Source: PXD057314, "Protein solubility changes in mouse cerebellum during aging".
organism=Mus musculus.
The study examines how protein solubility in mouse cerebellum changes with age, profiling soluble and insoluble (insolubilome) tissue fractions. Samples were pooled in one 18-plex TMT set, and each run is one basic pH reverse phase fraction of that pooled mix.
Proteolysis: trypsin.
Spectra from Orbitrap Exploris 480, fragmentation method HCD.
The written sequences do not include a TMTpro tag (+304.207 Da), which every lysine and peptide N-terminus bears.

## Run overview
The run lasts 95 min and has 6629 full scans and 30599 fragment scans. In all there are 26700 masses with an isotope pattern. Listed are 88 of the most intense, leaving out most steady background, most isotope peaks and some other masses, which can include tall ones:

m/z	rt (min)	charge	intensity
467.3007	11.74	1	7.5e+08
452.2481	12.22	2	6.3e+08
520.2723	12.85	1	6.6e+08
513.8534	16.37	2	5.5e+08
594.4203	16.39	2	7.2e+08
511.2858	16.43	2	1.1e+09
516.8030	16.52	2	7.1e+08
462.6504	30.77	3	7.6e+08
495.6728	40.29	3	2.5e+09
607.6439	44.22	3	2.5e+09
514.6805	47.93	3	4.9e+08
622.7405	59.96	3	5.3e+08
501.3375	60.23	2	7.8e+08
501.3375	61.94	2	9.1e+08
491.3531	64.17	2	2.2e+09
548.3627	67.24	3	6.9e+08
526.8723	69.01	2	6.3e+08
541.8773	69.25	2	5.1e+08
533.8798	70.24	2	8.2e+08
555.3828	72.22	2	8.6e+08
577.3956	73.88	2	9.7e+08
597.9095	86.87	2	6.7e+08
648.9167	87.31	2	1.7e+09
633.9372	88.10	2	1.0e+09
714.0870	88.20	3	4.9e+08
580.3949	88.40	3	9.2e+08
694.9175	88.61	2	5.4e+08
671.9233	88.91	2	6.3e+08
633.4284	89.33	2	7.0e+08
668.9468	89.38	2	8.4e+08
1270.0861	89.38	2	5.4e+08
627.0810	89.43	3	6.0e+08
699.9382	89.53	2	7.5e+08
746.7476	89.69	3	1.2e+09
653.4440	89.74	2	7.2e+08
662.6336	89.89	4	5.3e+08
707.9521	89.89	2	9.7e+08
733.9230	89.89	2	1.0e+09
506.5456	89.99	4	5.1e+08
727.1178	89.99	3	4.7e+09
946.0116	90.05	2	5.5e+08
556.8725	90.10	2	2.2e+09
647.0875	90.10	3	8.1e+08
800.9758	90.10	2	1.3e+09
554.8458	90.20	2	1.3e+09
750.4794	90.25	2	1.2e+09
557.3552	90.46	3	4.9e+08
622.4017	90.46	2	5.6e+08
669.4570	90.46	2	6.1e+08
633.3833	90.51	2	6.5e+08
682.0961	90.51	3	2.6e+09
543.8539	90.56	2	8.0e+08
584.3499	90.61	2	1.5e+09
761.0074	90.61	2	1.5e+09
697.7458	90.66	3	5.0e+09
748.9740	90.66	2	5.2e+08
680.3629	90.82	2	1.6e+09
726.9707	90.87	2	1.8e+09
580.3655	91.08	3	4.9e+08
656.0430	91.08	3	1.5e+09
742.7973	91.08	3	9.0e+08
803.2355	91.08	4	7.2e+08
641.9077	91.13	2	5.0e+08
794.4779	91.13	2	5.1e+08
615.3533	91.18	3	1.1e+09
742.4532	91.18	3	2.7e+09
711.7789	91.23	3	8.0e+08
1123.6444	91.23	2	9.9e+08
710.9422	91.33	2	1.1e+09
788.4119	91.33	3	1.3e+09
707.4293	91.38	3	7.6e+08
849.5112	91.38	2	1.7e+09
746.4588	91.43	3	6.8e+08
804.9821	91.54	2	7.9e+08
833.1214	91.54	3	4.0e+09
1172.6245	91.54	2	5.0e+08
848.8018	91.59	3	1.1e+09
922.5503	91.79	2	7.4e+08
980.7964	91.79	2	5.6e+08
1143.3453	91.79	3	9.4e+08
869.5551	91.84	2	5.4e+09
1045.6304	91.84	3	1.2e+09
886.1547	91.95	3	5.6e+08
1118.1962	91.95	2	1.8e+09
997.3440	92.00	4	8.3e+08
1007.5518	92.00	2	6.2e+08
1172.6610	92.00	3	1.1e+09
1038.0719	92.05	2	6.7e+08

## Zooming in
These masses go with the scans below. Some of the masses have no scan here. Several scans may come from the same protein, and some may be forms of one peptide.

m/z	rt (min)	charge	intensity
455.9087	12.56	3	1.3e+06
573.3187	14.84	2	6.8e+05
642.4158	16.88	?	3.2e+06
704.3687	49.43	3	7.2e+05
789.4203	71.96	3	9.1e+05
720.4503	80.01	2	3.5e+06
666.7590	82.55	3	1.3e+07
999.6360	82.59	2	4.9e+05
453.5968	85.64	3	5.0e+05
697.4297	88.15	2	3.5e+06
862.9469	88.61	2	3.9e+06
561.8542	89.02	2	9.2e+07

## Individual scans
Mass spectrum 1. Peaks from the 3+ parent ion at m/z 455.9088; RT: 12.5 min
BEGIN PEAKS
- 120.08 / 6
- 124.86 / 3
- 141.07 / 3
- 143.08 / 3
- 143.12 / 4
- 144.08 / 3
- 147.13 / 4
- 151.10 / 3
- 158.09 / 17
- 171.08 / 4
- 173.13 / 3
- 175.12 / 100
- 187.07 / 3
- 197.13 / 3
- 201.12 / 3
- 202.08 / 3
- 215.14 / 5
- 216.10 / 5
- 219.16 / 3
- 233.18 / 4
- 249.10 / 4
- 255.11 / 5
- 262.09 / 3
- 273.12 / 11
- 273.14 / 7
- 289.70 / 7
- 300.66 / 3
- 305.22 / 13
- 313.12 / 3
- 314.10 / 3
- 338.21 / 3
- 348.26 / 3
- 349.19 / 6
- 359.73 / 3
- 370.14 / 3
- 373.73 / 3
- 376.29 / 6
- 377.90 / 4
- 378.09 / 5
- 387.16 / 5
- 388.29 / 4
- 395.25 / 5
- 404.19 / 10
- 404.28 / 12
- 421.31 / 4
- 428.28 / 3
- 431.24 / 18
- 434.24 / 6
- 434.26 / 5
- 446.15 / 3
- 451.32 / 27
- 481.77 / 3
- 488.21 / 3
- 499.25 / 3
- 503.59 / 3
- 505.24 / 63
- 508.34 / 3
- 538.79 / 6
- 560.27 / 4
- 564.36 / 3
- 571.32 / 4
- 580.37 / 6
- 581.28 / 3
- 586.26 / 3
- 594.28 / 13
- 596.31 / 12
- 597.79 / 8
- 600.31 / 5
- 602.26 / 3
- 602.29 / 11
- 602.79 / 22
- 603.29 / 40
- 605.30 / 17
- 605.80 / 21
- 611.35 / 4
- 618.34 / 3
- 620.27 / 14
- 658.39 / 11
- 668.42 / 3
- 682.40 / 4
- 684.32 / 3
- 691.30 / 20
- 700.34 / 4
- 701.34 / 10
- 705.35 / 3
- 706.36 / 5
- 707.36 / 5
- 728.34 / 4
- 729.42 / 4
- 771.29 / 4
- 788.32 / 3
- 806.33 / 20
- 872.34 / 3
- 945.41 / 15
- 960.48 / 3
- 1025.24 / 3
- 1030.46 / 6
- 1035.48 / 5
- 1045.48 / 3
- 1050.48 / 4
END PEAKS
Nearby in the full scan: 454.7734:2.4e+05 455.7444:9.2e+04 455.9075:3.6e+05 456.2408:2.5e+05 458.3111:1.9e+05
Top candidate: VRDADTNDR (confidence 99%)
From: Synaptotagmin-3 (Syt3, O35681)
Peak labels: 175.12 y1, 404.19 y3, 505.24 y4, 620.27 y5, 691.30 y6, 806.33 y7, 404.28 b1, 338.21 b3++, 373.73 b4++, 431.24 b5++, 481.77 b6++, 538.79 b7++, 596.31 b8++, 158.09 y1-NH3, 273.12 y2-NH3, 387.16 y3-NH3, 488.21 y4-NH3, 602.26 y5-H2O, 788.32 y7-H2O, 945.41 y8-NH3, 658.39 b3-NH3, 729.42 b4-NH3, 376.29 a1, 187.07 DA internal, 216.10 TN internal, 446.15 DTND internal, 305.22 whole tag

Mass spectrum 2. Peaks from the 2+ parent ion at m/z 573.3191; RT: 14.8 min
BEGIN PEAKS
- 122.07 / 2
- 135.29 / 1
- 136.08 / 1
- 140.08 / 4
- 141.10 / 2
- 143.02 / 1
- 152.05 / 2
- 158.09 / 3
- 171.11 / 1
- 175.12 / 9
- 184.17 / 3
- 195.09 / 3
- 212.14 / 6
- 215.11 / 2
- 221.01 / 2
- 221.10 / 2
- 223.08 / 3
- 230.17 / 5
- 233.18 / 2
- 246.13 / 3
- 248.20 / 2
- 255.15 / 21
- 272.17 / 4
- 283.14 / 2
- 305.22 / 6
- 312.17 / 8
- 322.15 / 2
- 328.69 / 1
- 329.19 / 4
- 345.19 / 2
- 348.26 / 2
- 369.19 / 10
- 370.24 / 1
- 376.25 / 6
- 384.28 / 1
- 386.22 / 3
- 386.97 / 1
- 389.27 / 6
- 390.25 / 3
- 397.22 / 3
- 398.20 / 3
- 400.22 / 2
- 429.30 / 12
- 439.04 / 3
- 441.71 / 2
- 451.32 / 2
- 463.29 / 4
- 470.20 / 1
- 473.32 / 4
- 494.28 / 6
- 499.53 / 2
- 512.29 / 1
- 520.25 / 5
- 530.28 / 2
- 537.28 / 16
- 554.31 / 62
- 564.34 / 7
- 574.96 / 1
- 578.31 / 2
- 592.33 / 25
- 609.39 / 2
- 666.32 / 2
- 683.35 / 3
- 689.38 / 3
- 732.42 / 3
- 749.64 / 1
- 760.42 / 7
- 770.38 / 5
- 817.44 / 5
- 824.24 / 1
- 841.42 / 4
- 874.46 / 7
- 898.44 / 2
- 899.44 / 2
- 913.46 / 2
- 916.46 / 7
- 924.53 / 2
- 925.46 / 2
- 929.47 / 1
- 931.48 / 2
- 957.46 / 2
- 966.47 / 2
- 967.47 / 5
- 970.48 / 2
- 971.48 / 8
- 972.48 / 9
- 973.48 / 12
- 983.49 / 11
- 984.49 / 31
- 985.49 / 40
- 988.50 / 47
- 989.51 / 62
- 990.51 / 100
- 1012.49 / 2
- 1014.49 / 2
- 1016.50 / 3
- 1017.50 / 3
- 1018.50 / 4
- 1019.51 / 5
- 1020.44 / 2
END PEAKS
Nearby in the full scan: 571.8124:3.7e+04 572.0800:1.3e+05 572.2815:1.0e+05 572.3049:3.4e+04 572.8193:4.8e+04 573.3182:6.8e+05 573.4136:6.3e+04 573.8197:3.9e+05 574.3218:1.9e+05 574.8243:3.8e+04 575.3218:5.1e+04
Top candidate: ASEPAGGPR (confidence 99%)
From: Ataxin-2-like protein (Atxn2l, Q7TQH0)
Peak labels: 175.12 y1, 272.17 y2, 329.19 y3, 386.22 y4, 554.31 y6, 683.35 y7, 770.38 y8, 376.25 b1, 463.29 b2, 592.33 b3, 689.38 b4, 760.42 b5, 817.44 b6, 874.46 b7, 158.09 y1-NH3, 255.15 y2-NH3, 312.17 y3-NH3, 369.19 y4-NH3, 537.28 y6-NH3, 666.32 y7-NH3, 348.26 a1, 564.34 a3, 732.42 a5, 283.14 PAGG internal, 305.22 whole tag

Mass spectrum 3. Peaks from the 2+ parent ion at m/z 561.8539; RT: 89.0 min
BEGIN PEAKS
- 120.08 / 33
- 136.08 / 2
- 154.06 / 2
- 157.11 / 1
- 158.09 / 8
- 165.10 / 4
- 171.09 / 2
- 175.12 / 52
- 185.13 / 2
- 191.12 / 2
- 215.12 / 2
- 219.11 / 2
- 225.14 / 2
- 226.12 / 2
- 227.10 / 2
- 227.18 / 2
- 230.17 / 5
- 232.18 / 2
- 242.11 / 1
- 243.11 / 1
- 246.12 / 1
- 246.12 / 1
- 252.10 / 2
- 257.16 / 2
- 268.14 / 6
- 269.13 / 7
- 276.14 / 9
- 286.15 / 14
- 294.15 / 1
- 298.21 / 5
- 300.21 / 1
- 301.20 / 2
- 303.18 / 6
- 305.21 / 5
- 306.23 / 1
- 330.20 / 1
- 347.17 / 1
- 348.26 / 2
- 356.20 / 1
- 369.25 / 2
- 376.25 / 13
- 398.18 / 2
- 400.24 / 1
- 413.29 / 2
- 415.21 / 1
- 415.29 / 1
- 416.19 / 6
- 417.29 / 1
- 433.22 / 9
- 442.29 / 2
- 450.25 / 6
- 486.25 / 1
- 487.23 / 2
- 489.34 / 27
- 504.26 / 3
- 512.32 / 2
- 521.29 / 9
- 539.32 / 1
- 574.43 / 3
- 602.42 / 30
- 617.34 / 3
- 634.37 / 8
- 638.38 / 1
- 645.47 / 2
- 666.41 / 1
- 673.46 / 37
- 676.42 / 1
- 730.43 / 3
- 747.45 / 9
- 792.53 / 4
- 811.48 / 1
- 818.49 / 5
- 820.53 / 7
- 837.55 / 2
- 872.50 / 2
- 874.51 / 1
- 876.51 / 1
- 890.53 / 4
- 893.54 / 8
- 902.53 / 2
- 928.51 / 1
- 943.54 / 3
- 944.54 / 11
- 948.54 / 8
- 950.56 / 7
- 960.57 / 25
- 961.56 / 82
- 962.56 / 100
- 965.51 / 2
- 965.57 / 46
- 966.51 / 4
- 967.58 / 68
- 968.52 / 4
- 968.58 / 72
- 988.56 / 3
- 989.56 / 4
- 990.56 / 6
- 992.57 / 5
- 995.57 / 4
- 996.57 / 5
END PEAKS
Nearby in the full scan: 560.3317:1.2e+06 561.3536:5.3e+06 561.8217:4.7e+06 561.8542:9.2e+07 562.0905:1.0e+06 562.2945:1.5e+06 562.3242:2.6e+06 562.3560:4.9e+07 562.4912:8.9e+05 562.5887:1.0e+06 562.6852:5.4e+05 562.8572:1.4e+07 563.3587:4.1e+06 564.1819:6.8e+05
Top candidate: ALLAFQR (confidence 99%)
From: Tetratricopeptide repeat protein 7B (Ttc7b, E9Q6P5)
Peak labels: 175.12 y1, 303.18 y2, 450.25 y3, 521.29 y4, 634.37 y5, 747.45 y6, 376.25 b1, 489.34 b2, 602.42 b3, 673.46 b4, 820.53 b5, 157.11 y1-H2O, 158.09 y1-NH3, 286.15 y2-NH3, 433.22 y3-NH3, 504.26 y4-NH3, 617.34 y5-NH3, 730.43 y6-NH3, 348.26 a1, 574.43 a3, 645.47 a4, 792.53 a5, 298.21 LLA internal, 347.17 AFQ internal, 120.08 immonium F, 305.21 whole tag

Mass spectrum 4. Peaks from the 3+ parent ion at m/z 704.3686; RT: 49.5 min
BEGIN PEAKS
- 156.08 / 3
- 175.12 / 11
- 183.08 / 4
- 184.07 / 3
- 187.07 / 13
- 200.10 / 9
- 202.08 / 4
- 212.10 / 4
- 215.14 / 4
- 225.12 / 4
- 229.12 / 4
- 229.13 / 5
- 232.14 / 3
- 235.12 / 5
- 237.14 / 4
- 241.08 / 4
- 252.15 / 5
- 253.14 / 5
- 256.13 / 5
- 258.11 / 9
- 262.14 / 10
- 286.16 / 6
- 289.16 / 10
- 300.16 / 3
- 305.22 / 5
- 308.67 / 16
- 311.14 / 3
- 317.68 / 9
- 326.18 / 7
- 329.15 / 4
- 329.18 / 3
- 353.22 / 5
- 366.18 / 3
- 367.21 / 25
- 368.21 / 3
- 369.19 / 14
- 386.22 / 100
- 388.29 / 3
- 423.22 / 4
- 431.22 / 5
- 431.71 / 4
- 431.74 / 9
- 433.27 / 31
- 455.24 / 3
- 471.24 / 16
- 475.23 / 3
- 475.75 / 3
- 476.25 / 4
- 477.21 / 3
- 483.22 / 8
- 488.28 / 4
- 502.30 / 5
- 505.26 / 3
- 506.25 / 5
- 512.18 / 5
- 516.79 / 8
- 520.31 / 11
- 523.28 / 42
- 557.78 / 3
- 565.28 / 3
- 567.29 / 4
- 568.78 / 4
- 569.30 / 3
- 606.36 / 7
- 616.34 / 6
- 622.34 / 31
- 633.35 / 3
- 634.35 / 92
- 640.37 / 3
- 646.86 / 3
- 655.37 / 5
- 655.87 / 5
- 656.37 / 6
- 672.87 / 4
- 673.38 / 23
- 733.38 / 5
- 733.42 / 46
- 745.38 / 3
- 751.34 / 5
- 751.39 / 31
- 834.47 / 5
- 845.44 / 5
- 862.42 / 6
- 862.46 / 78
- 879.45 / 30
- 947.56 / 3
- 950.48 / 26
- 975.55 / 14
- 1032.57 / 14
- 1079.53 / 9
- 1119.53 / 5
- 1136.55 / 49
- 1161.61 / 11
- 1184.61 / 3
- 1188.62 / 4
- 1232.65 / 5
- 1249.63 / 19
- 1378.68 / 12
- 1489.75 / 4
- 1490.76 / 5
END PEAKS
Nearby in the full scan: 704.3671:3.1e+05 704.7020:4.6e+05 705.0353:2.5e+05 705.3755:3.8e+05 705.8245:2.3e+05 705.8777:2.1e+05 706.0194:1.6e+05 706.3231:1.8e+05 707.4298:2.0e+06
Top candidate: QSNVELGEAQEVHPGGR (confidence 99%)
From: Protein Shroom3 (Shroom3, Q9QXN0)
Peak labels: 175.12 y1, 232.14 y2, 289.16 y3, 386.22 y4, 523.28 y5, 262.14 y5++, 622.34 y6, 751.39 y7, 879.45 y8, 950.48 y9, 475.75 y9++, 1079.53 y10, 1136.55 y11, 568.78 y11++, 1249.63 y12, 1378.68 y13, 433.27 b1, 520.31 b2, 634.35 b3, 733.42 b4, 862.46 b5, 975.55 b6, 1032.57 b7, 1161.61 b8, 1232.65 b9, 1489.75 b11, 368.21 y4-H2O, 369.19 y4-NH3, 506.25 y5-NH3, 733.38 y7-H2O, 862.42 y8-NH3, 431.22 y8-H2O++, 431.71 y8-NH3++, 1119.53 y11-NH3, 502.30 b2-H2O, 616.34 b3-H2O, 845.44 b5-NH3, 606.36 a3, 834.47 a5, 947.56 a6, 184.07 SN-H2O internal, 187.07 GE internal, 200.10 AQ internal, 202.08 SN internal, 212.10 PGG internal, 229.12 VE internal, 235.12 HP internal, 237.14 VH internal, 258.11 QE internal, 300.16 ELG internal, 311.14 EAQ-H2O internal, 329.15 EAQ internal, 366.18 EVH internal, 305.22 whole tag, 1490.76 b11 isotope

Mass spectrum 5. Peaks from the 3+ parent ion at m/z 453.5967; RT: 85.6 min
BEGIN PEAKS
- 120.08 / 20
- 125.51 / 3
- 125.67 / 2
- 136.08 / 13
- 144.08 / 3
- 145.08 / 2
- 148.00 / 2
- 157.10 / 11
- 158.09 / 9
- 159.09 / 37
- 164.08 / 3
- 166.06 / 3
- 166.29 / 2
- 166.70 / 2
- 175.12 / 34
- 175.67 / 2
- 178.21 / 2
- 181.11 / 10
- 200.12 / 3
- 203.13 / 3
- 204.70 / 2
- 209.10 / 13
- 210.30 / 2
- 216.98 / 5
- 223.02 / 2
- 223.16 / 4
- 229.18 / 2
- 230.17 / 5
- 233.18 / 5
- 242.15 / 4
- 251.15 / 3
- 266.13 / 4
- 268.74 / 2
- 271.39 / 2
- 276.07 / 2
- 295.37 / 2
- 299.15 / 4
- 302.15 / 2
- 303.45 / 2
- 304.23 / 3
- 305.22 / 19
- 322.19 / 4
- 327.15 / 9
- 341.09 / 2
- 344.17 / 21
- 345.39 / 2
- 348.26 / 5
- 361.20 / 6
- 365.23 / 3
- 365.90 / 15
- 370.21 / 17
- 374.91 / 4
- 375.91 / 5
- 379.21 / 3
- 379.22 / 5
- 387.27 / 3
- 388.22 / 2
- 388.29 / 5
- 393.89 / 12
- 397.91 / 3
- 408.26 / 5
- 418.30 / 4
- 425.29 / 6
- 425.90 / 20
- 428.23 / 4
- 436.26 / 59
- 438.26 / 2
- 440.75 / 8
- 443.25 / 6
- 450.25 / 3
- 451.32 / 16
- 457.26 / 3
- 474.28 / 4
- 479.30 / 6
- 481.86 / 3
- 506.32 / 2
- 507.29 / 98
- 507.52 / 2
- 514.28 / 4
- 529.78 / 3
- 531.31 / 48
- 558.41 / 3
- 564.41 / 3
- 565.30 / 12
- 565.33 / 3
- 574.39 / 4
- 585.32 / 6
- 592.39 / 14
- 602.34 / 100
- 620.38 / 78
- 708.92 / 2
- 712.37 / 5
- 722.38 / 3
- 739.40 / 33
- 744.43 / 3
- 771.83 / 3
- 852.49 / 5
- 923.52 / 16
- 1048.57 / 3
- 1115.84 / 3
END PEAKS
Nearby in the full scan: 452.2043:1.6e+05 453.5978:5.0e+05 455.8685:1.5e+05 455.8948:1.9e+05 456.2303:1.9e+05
Top candidate: MALHAGLWR (confidence 99%)
From: Voltage-dependent calcium channel gamma-7 subunit (Cacng7, P62956)
Peak labels: 175.12 y1, 361.20 y2, 474.28 y3, 531.31 y4, 602.34 y5, 739.40 y6, 370.21 y6++, 852.49 y7, 923.52 y8, 436.26 b1, 507.29 b2, 620.38 b3, 379.22 b4++, 443.25 b6++, 158.09 y1-NH3, 344.17 y2-NH3, 457.26 y3-NH3, 514.28 y4-NH3, 585.32 y5-NH3, 722.38 y6-NH3, 408.26 a1, 479.30 a2, 592.39 a3, 181.11 HA-CO internal, 209.10 HA internal, 223.16 LH-CO internal, 242.15 AGL internal, 251.15 LH internal, 266.13 HAG internal, 322.19 ALH internal, 379.21 LHAG internal, 428.23 AGLW internal, 159.09 immonium W, 305.22 whole tag

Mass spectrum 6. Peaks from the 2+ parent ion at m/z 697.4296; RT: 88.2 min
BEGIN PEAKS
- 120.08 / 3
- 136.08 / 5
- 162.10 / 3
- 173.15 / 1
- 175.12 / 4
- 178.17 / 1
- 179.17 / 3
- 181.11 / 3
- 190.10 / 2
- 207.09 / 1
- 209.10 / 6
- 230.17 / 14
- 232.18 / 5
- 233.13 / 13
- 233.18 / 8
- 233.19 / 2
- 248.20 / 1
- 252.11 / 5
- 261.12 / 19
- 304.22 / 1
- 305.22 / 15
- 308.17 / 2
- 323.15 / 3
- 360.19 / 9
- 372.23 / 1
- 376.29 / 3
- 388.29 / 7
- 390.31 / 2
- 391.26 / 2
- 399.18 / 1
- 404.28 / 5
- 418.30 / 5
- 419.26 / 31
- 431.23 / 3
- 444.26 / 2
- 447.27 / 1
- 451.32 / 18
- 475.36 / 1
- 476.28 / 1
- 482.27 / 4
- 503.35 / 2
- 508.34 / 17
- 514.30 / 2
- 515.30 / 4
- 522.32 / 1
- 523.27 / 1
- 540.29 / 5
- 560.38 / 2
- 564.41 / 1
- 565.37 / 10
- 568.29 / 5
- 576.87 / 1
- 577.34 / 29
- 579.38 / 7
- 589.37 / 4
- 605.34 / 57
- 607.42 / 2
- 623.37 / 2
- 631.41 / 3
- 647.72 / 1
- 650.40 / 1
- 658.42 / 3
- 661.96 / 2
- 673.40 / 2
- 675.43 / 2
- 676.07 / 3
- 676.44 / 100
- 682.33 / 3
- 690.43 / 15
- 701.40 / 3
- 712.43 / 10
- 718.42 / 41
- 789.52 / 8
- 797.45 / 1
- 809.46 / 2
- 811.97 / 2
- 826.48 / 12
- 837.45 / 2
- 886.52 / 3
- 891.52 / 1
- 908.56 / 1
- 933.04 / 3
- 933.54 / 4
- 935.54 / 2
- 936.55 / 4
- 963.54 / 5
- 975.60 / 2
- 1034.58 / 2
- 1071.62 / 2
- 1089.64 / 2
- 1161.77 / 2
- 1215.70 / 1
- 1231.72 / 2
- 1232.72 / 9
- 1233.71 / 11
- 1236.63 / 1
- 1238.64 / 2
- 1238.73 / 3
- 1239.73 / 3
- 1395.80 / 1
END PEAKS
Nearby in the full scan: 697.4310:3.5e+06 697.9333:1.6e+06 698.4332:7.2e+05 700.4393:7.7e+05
Top candidate: NWIPAGK (confidence 99%)
From: Homer protein homolog 3 (Homer3, Q99JP6)
Peak labels: 451.32 y1, 508.34 y2, 579.38 y3, 676.44 y4, 789.52 y5, 975.60 y6, 419.26 b1, 605.34 b2, 718.42 b3, 886.52 b5, 658.42 y4-H2O, 701.40 b3-NH3, 391.26 a1, 577.34 a2, 690.43 a3, 305.22 whole tag

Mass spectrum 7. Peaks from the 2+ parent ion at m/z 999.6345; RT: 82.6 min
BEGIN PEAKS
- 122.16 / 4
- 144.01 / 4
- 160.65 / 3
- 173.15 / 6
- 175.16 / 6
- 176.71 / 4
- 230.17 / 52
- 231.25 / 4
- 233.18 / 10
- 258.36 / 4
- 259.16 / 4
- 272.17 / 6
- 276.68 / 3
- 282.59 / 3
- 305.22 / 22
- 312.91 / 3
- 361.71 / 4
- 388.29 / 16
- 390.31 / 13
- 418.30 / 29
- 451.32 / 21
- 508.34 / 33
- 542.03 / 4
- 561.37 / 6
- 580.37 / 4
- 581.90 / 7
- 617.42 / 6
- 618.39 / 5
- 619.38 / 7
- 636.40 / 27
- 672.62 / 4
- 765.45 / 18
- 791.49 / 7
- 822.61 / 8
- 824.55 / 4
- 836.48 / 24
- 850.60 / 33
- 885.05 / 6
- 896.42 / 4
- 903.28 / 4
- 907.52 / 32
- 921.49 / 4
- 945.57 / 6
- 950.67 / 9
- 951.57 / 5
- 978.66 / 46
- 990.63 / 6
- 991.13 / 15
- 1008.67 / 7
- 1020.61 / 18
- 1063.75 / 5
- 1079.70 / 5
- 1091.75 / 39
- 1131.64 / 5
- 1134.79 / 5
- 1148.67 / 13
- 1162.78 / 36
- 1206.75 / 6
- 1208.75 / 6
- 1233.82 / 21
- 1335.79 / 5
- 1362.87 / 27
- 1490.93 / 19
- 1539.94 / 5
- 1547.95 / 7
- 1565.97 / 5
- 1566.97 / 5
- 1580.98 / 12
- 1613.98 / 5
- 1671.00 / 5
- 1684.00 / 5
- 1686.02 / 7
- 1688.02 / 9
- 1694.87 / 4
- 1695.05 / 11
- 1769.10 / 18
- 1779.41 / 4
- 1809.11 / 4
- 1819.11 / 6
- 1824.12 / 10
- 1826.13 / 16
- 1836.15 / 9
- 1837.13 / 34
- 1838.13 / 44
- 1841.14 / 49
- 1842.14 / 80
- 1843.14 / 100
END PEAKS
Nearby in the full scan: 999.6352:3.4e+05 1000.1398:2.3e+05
Top candidate: LKQLAAEQGK (confidence 99%)
From: Electron transfer flavoprotein-ubiquinone oxidoreductase, mitochondrial (Etfdh, Q921G7)
Peak labels: 451.32 y1, 508.34 y2, 636.40 y3, 765.45 y4, 836.48 y5, 907.52 y6, 1020.61 y7, 1148.67 y8, 1580.98 y9, 418.30 b1, 850.60 b2, 978.66 b3, 1091.75 b4, 1162.78 b5, 581.90 b5++, 1233.82 b6, 617.42 b6++, 1362.87 b7, 1490.93 b8, 1547.95 b9, 618.39 y3-H2O, 619.38 y3-NH3, 1131.64 y8-NH3, 390.31 a1, 822.61 a2, 950.67 a3, 1063.75 a4, 1134.79 a5, 990.63 precursor-H2O++, 991.13 precursor-NH3++, 561.37 KQ internal, 305.22 whole tag

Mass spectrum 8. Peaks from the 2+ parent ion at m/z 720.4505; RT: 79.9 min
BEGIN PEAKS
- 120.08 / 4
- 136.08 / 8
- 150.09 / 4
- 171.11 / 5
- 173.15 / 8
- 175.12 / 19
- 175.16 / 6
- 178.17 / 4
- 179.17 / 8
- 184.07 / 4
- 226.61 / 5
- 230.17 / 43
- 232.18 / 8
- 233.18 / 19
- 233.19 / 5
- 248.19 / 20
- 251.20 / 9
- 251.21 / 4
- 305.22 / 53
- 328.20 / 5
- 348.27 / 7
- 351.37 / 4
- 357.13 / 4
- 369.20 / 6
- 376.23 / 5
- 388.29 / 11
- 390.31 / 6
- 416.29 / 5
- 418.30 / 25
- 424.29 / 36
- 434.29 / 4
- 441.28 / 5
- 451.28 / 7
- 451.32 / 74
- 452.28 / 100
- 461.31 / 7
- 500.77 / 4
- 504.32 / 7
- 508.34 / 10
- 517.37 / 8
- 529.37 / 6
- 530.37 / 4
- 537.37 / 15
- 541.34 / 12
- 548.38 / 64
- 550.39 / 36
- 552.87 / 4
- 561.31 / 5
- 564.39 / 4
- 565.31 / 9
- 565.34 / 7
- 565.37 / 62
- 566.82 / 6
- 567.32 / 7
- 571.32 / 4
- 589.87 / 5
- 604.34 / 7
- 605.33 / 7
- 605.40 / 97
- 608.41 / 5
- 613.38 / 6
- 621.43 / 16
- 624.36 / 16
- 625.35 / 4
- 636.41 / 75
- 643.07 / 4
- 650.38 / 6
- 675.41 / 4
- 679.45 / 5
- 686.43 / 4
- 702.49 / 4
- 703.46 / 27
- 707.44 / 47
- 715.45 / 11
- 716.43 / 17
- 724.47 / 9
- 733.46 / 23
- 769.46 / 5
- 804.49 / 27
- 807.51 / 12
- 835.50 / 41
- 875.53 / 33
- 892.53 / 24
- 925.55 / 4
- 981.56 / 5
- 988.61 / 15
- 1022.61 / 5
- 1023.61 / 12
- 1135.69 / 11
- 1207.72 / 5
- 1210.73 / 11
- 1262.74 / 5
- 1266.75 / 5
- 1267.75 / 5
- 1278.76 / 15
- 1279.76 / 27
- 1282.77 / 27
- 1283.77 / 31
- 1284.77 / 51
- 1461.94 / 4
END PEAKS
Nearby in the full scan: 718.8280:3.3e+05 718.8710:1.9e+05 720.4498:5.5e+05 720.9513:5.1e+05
Top candidate: FIAAQGPK (confidence 99%)
From: Receptor-type tyrosine-protein phosphatase alpha (Ptpra, P18052) (or a close relative)
Peak labels: 451.32 y1, 548.38 y2, 605.40 y3, 733.46 y4, 804.49 y5, 875.53 y6, 988.61 y7, 452.28 b1, 565.37 b2, 636.41 b3, 707.44 b4, 835.50 b5, 892.53 b6, 434.29 y1-NH3, 530.37 y2-H2O, 715.45 y4-H2O, 716.43 y4-NH3, 424.29 a1, 537.37 a2, 608.41 a3, 679.45 a4, 807.51 a5, 120.08 immonium F, 305.22 whole tag

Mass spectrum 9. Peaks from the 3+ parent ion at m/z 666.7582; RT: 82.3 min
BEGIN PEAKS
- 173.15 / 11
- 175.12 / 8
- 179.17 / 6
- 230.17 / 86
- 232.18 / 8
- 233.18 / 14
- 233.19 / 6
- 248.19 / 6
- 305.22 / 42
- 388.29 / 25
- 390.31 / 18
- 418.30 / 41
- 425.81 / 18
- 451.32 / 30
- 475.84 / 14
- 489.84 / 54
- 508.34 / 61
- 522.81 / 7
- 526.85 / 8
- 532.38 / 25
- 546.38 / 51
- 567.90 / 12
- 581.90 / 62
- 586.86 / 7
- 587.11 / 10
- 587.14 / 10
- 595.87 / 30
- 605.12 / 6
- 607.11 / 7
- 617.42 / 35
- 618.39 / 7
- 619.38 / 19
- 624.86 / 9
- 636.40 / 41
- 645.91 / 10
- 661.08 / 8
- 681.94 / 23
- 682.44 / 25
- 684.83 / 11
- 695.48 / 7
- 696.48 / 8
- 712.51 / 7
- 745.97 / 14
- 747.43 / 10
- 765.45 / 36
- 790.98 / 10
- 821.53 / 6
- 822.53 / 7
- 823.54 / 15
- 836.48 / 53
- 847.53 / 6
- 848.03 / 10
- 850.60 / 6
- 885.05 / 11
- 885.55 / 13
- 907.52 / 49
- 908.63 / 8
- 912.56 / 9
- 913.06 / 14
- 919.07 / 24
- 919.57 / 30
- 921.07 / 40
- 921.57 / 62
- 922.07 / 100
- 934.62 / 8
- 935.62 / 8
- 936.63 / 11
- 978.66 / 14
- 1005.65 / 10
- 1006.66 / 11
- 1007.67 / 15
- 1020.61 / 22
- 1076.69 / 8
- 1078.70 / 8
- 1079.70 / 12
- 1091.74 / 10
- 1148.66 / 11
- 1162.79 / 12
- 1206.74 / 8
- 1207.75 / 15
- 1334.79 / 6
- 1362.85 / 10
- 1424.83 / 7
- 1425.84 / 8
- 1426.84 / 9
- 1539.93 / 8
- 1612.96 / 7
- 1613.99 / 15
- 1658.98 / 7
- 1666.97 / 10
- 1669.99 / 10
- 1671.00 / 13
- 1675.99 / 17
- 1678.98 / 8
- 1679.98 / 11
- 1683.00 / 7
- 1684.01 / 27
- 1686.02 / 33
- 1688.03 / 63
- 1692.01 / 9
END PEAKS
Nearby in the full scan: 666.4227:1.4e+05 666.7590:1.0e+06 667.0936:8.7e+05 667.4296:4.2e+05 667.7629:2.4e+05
Same neutral mass as scan 7, in a different charge state and at about the same time. Shared peaks include that scan's y1, y2, y3, y4, y5, y6, y7 and y8.
Top candidate: LKQLAAEQGK (confidence 99%)
From: Electron transfer flavoprotein-ubiquinone oxidoreductase, mitochondrial (Etfdh, Q921G7)
Peak labels: 451.32 y1, 508.34 y2, 636.40 y3, 765.45 y4, 836.48 y5, 907.52 y6, 1020.61 y7, 1148.66 y8, 790.98 y9++, 418.30 b1, 850.60 b2, 425.81 b2++, 978.66 b3, 489.84 b3++, 1091.74 b4, 546.38 b4++, 1162.79 b5, 581.90 b5++, 617.42 b6++, 1362.85 b7, 681.94 b7++, 745.97 b8++, 618.39 y3-H2O, 619.38 y3-NH3, 747.43 y4-H2O, 390.31 a1, 661.08 precursor-NH3+++, 305.22 whole tag, 682.44 b7++ isotope

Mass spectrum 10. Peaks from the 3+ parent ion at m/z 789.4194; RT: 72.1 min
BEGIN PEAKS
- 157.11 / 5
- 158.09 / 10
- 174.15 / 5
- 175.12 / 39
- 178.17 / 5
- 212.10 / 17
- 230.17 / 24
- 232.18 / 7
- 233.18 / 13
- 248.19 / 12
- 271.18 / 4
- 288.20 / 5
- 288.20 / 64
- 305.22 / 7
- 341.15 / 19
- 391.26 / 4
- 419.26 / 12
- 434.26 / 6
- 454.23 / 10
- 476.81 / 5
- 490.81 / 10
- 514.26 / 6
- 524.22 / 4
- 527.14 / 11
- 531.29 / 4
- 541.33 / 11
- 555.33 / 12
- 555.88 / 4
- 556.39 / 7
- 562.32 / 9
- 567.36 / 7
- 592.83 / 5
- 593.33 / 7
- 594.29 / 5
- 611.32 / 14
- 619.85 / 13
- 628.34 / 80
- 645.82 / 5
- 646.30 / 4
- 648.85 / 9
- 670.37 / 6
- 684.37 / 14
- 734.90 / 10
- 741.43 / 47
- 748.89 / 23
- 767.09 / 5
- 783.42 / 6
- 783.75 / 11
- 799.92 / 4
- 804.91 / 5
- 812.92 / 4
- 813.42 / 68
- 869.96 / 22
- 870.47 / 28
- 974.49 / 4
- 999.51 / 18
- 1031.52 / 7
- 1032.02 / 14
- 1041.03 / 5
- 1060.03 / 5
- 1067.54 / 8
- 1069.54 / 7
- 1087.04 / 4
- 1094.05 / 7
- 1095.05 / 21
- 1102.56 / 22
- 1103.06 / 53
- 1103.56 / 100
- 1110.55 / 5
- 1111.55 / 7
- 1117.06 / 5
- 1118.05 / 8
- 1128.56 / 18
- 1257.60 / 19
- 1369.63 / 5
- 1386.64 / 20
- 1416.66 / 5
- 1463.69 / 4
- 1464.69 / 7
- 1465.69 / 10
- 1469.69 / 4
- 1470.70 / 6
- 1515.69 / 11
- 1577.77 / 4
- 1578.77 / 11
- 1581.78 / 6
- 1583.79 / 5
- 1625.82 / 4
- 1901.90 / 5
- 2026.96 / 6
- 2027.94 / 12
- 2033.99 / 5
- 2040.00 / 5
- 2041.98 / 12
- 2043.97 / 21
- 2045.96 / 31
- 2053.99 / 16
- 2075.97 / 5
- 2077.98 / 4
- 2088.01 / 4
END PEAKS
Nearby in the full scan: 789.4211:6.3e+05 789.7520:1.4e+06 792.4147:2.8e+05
Top candidate: NKEEEEEEIPNEIR (confidence 99%)
From: Immunoglobulin superfamily member 11 (Igsf11, P0C673)
Peak labels: 175.12 y1, 288.20 y2, 531.29 y4, 628.34 y5, 741.43 y6, 870.47 y7, 999.51 y8, 1128.56 y9, 1257.60 y10, 1386.64 y11, 1515.69 y12, 974.49 y13++, 419.26 b1, 490.81 b3++, 555.33 b4++, 619.85 b5++, 684.37 b6++, 748.89 b7++, 1625.82 b8, 813.42 b8++, 869.96 b9++, 157.11 y1-H2O, 158.09 y1-NH3, 271.18 y2-NH3, 514.26 y4-NH3, 611.32 y5-NH3, 1110.55 y9-H2O, 804.91 b8-NH3++, 1031.52 b12-NH3++, 391.26 a1, 783.42 precursor-H2O+++, 783.75 precursor-NH3+++, 212.10 PN internal, 341.15 PNE internal, 454.23 EIPN internal, 305.22 whole tag, 1032.02 b12-NH3++ isotope

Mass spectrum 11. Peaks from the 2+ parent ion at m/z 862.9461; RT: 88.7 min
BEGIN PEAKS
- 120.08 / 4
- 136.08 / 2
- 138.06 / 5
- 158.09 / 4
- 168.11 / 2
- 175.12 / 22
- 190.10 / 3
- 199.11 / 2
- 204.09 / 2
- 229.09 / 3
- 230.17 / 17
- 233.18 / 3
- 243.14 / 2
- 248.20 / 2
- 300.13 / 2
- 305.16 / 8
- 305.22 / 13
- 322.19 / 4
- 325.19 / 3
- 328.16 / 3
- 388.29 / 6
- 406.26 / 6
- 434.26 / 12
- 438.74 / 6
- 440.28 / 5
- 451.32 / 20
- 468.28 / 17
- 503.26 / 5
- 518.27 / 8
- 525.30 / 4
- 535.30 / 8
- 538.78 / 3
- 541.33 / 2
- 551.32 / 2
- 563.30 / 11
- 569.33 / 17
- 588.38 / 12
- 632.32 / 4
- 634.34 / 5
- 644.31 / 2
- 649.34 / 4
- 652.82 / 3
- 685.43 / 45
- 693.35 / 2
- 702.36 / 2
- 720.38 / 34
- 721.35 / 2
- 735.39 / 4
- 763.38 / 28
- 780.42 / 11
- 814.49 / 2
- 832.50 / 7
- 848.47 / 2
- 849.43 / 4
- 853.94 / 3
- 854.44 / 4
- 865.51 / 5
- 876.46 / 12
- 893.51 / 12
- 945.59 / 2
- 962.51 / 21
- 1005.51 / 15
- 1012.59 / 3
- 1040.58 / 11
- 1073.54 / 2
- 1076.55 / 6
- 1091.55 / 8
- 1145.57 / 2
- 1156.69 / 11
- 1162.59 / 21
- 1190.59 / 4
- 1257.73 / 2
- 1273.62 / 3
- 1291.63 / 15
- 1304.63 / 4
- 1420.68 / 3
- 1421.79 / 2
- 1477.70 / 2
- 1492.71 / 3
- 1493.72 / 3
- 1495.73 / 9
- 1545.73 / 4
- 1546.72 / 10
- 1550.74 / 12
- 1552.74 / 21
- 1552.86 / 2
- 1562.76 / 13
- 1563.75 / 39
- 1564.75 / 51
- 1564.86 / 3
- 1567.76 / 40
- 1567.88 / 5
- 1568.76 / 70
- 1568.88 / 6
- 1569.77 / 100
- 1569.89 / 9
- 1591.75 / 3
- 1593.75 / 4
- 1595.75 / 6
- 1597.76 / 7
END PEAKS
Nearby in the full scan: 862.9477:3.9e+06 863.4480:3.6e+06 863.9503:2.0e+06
Top candidate: EEAELEANNVFR (confidence 99%)
From: UMP-CMP kinase 2, mitochondrial (Cmpk2, Q3U5Q7)
Peak labels: 175.12 y1, 322.19 y2, 535.30 y4, 649.34 y5, 720.38 y6, 849.43 y7, 962.51 y8, 1091.55 y9, 1162.59 y10, 1291.63 y11, 434.26 b1, 563.30 b2, 634.34 b3, 763.38 b4, 876.46 b5, 1005.51 b6, 1076.55 b7, 1190.59 b8, 1304.63 b9, 158.09 y1-NH3, 305.16 y2-NH3, 518.27 y4-NH3, 632.32 y5-NH3, 1073.54 y9-H2O, 1145.57 y10-NH3, 1273.62 y11-H2O, 406.26 a1, 735.39 a4, 848.47 a5, 853.94 precursor-H2O++, 854.44 precursor-NH3++, 300.13 ANN internal, 328.16 NNV internal, 120.08 immonium F, 305.22 whole tag
Probable co-eluting peptide: YTPNIFPHK (2+), giving 451.32 y1, 569.33 b2, 588.38 y2, 685.43 y3, 780.42 b4, 832.50 y4, 893.51 b5, 945.59 y5, 1040.58 b6, 1156.69 y7, 1257.73 y8

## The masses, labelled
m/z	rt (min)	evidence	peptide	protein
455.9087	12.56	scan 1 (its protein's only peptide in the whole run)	VRDADTNDR	Syt3 (rests on one peptide)
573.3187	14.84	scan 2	ASEPAGGPR	Atxn2l
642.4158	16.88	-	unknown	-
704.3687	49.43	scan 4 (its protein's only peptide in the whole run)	QSNVELGEAQEVHPGGR	Shroom3 (rests on one peptide)
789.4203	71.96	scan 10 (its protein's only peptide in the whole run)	NKEEEEEEIPNEIR	Igsf11 (rests on one peptide)
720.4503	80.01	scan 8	FIAAQGPK	Ptpra (or a close relative)
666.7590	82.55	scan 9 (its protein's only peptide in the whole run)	LKQLAAEQGK	Etfdh (rests on one peptide)
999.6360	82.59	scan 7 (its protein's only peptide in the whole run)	LKQLAAEQGK	Etfdh (rests on one peptide)
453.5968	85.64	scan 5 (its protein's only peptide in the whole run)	MALHAGLWR	Cacng7 (rests on one peptide)
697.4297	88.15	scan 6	NWIPAGK	Homer3
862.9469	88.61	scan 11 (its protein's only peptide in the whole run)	EEAELEANNVFR	Cmpk2 (rests on one peptide)
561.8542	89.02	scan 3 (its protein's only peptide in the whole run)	ALLAFQR	Ttc7b (rests on one peptide)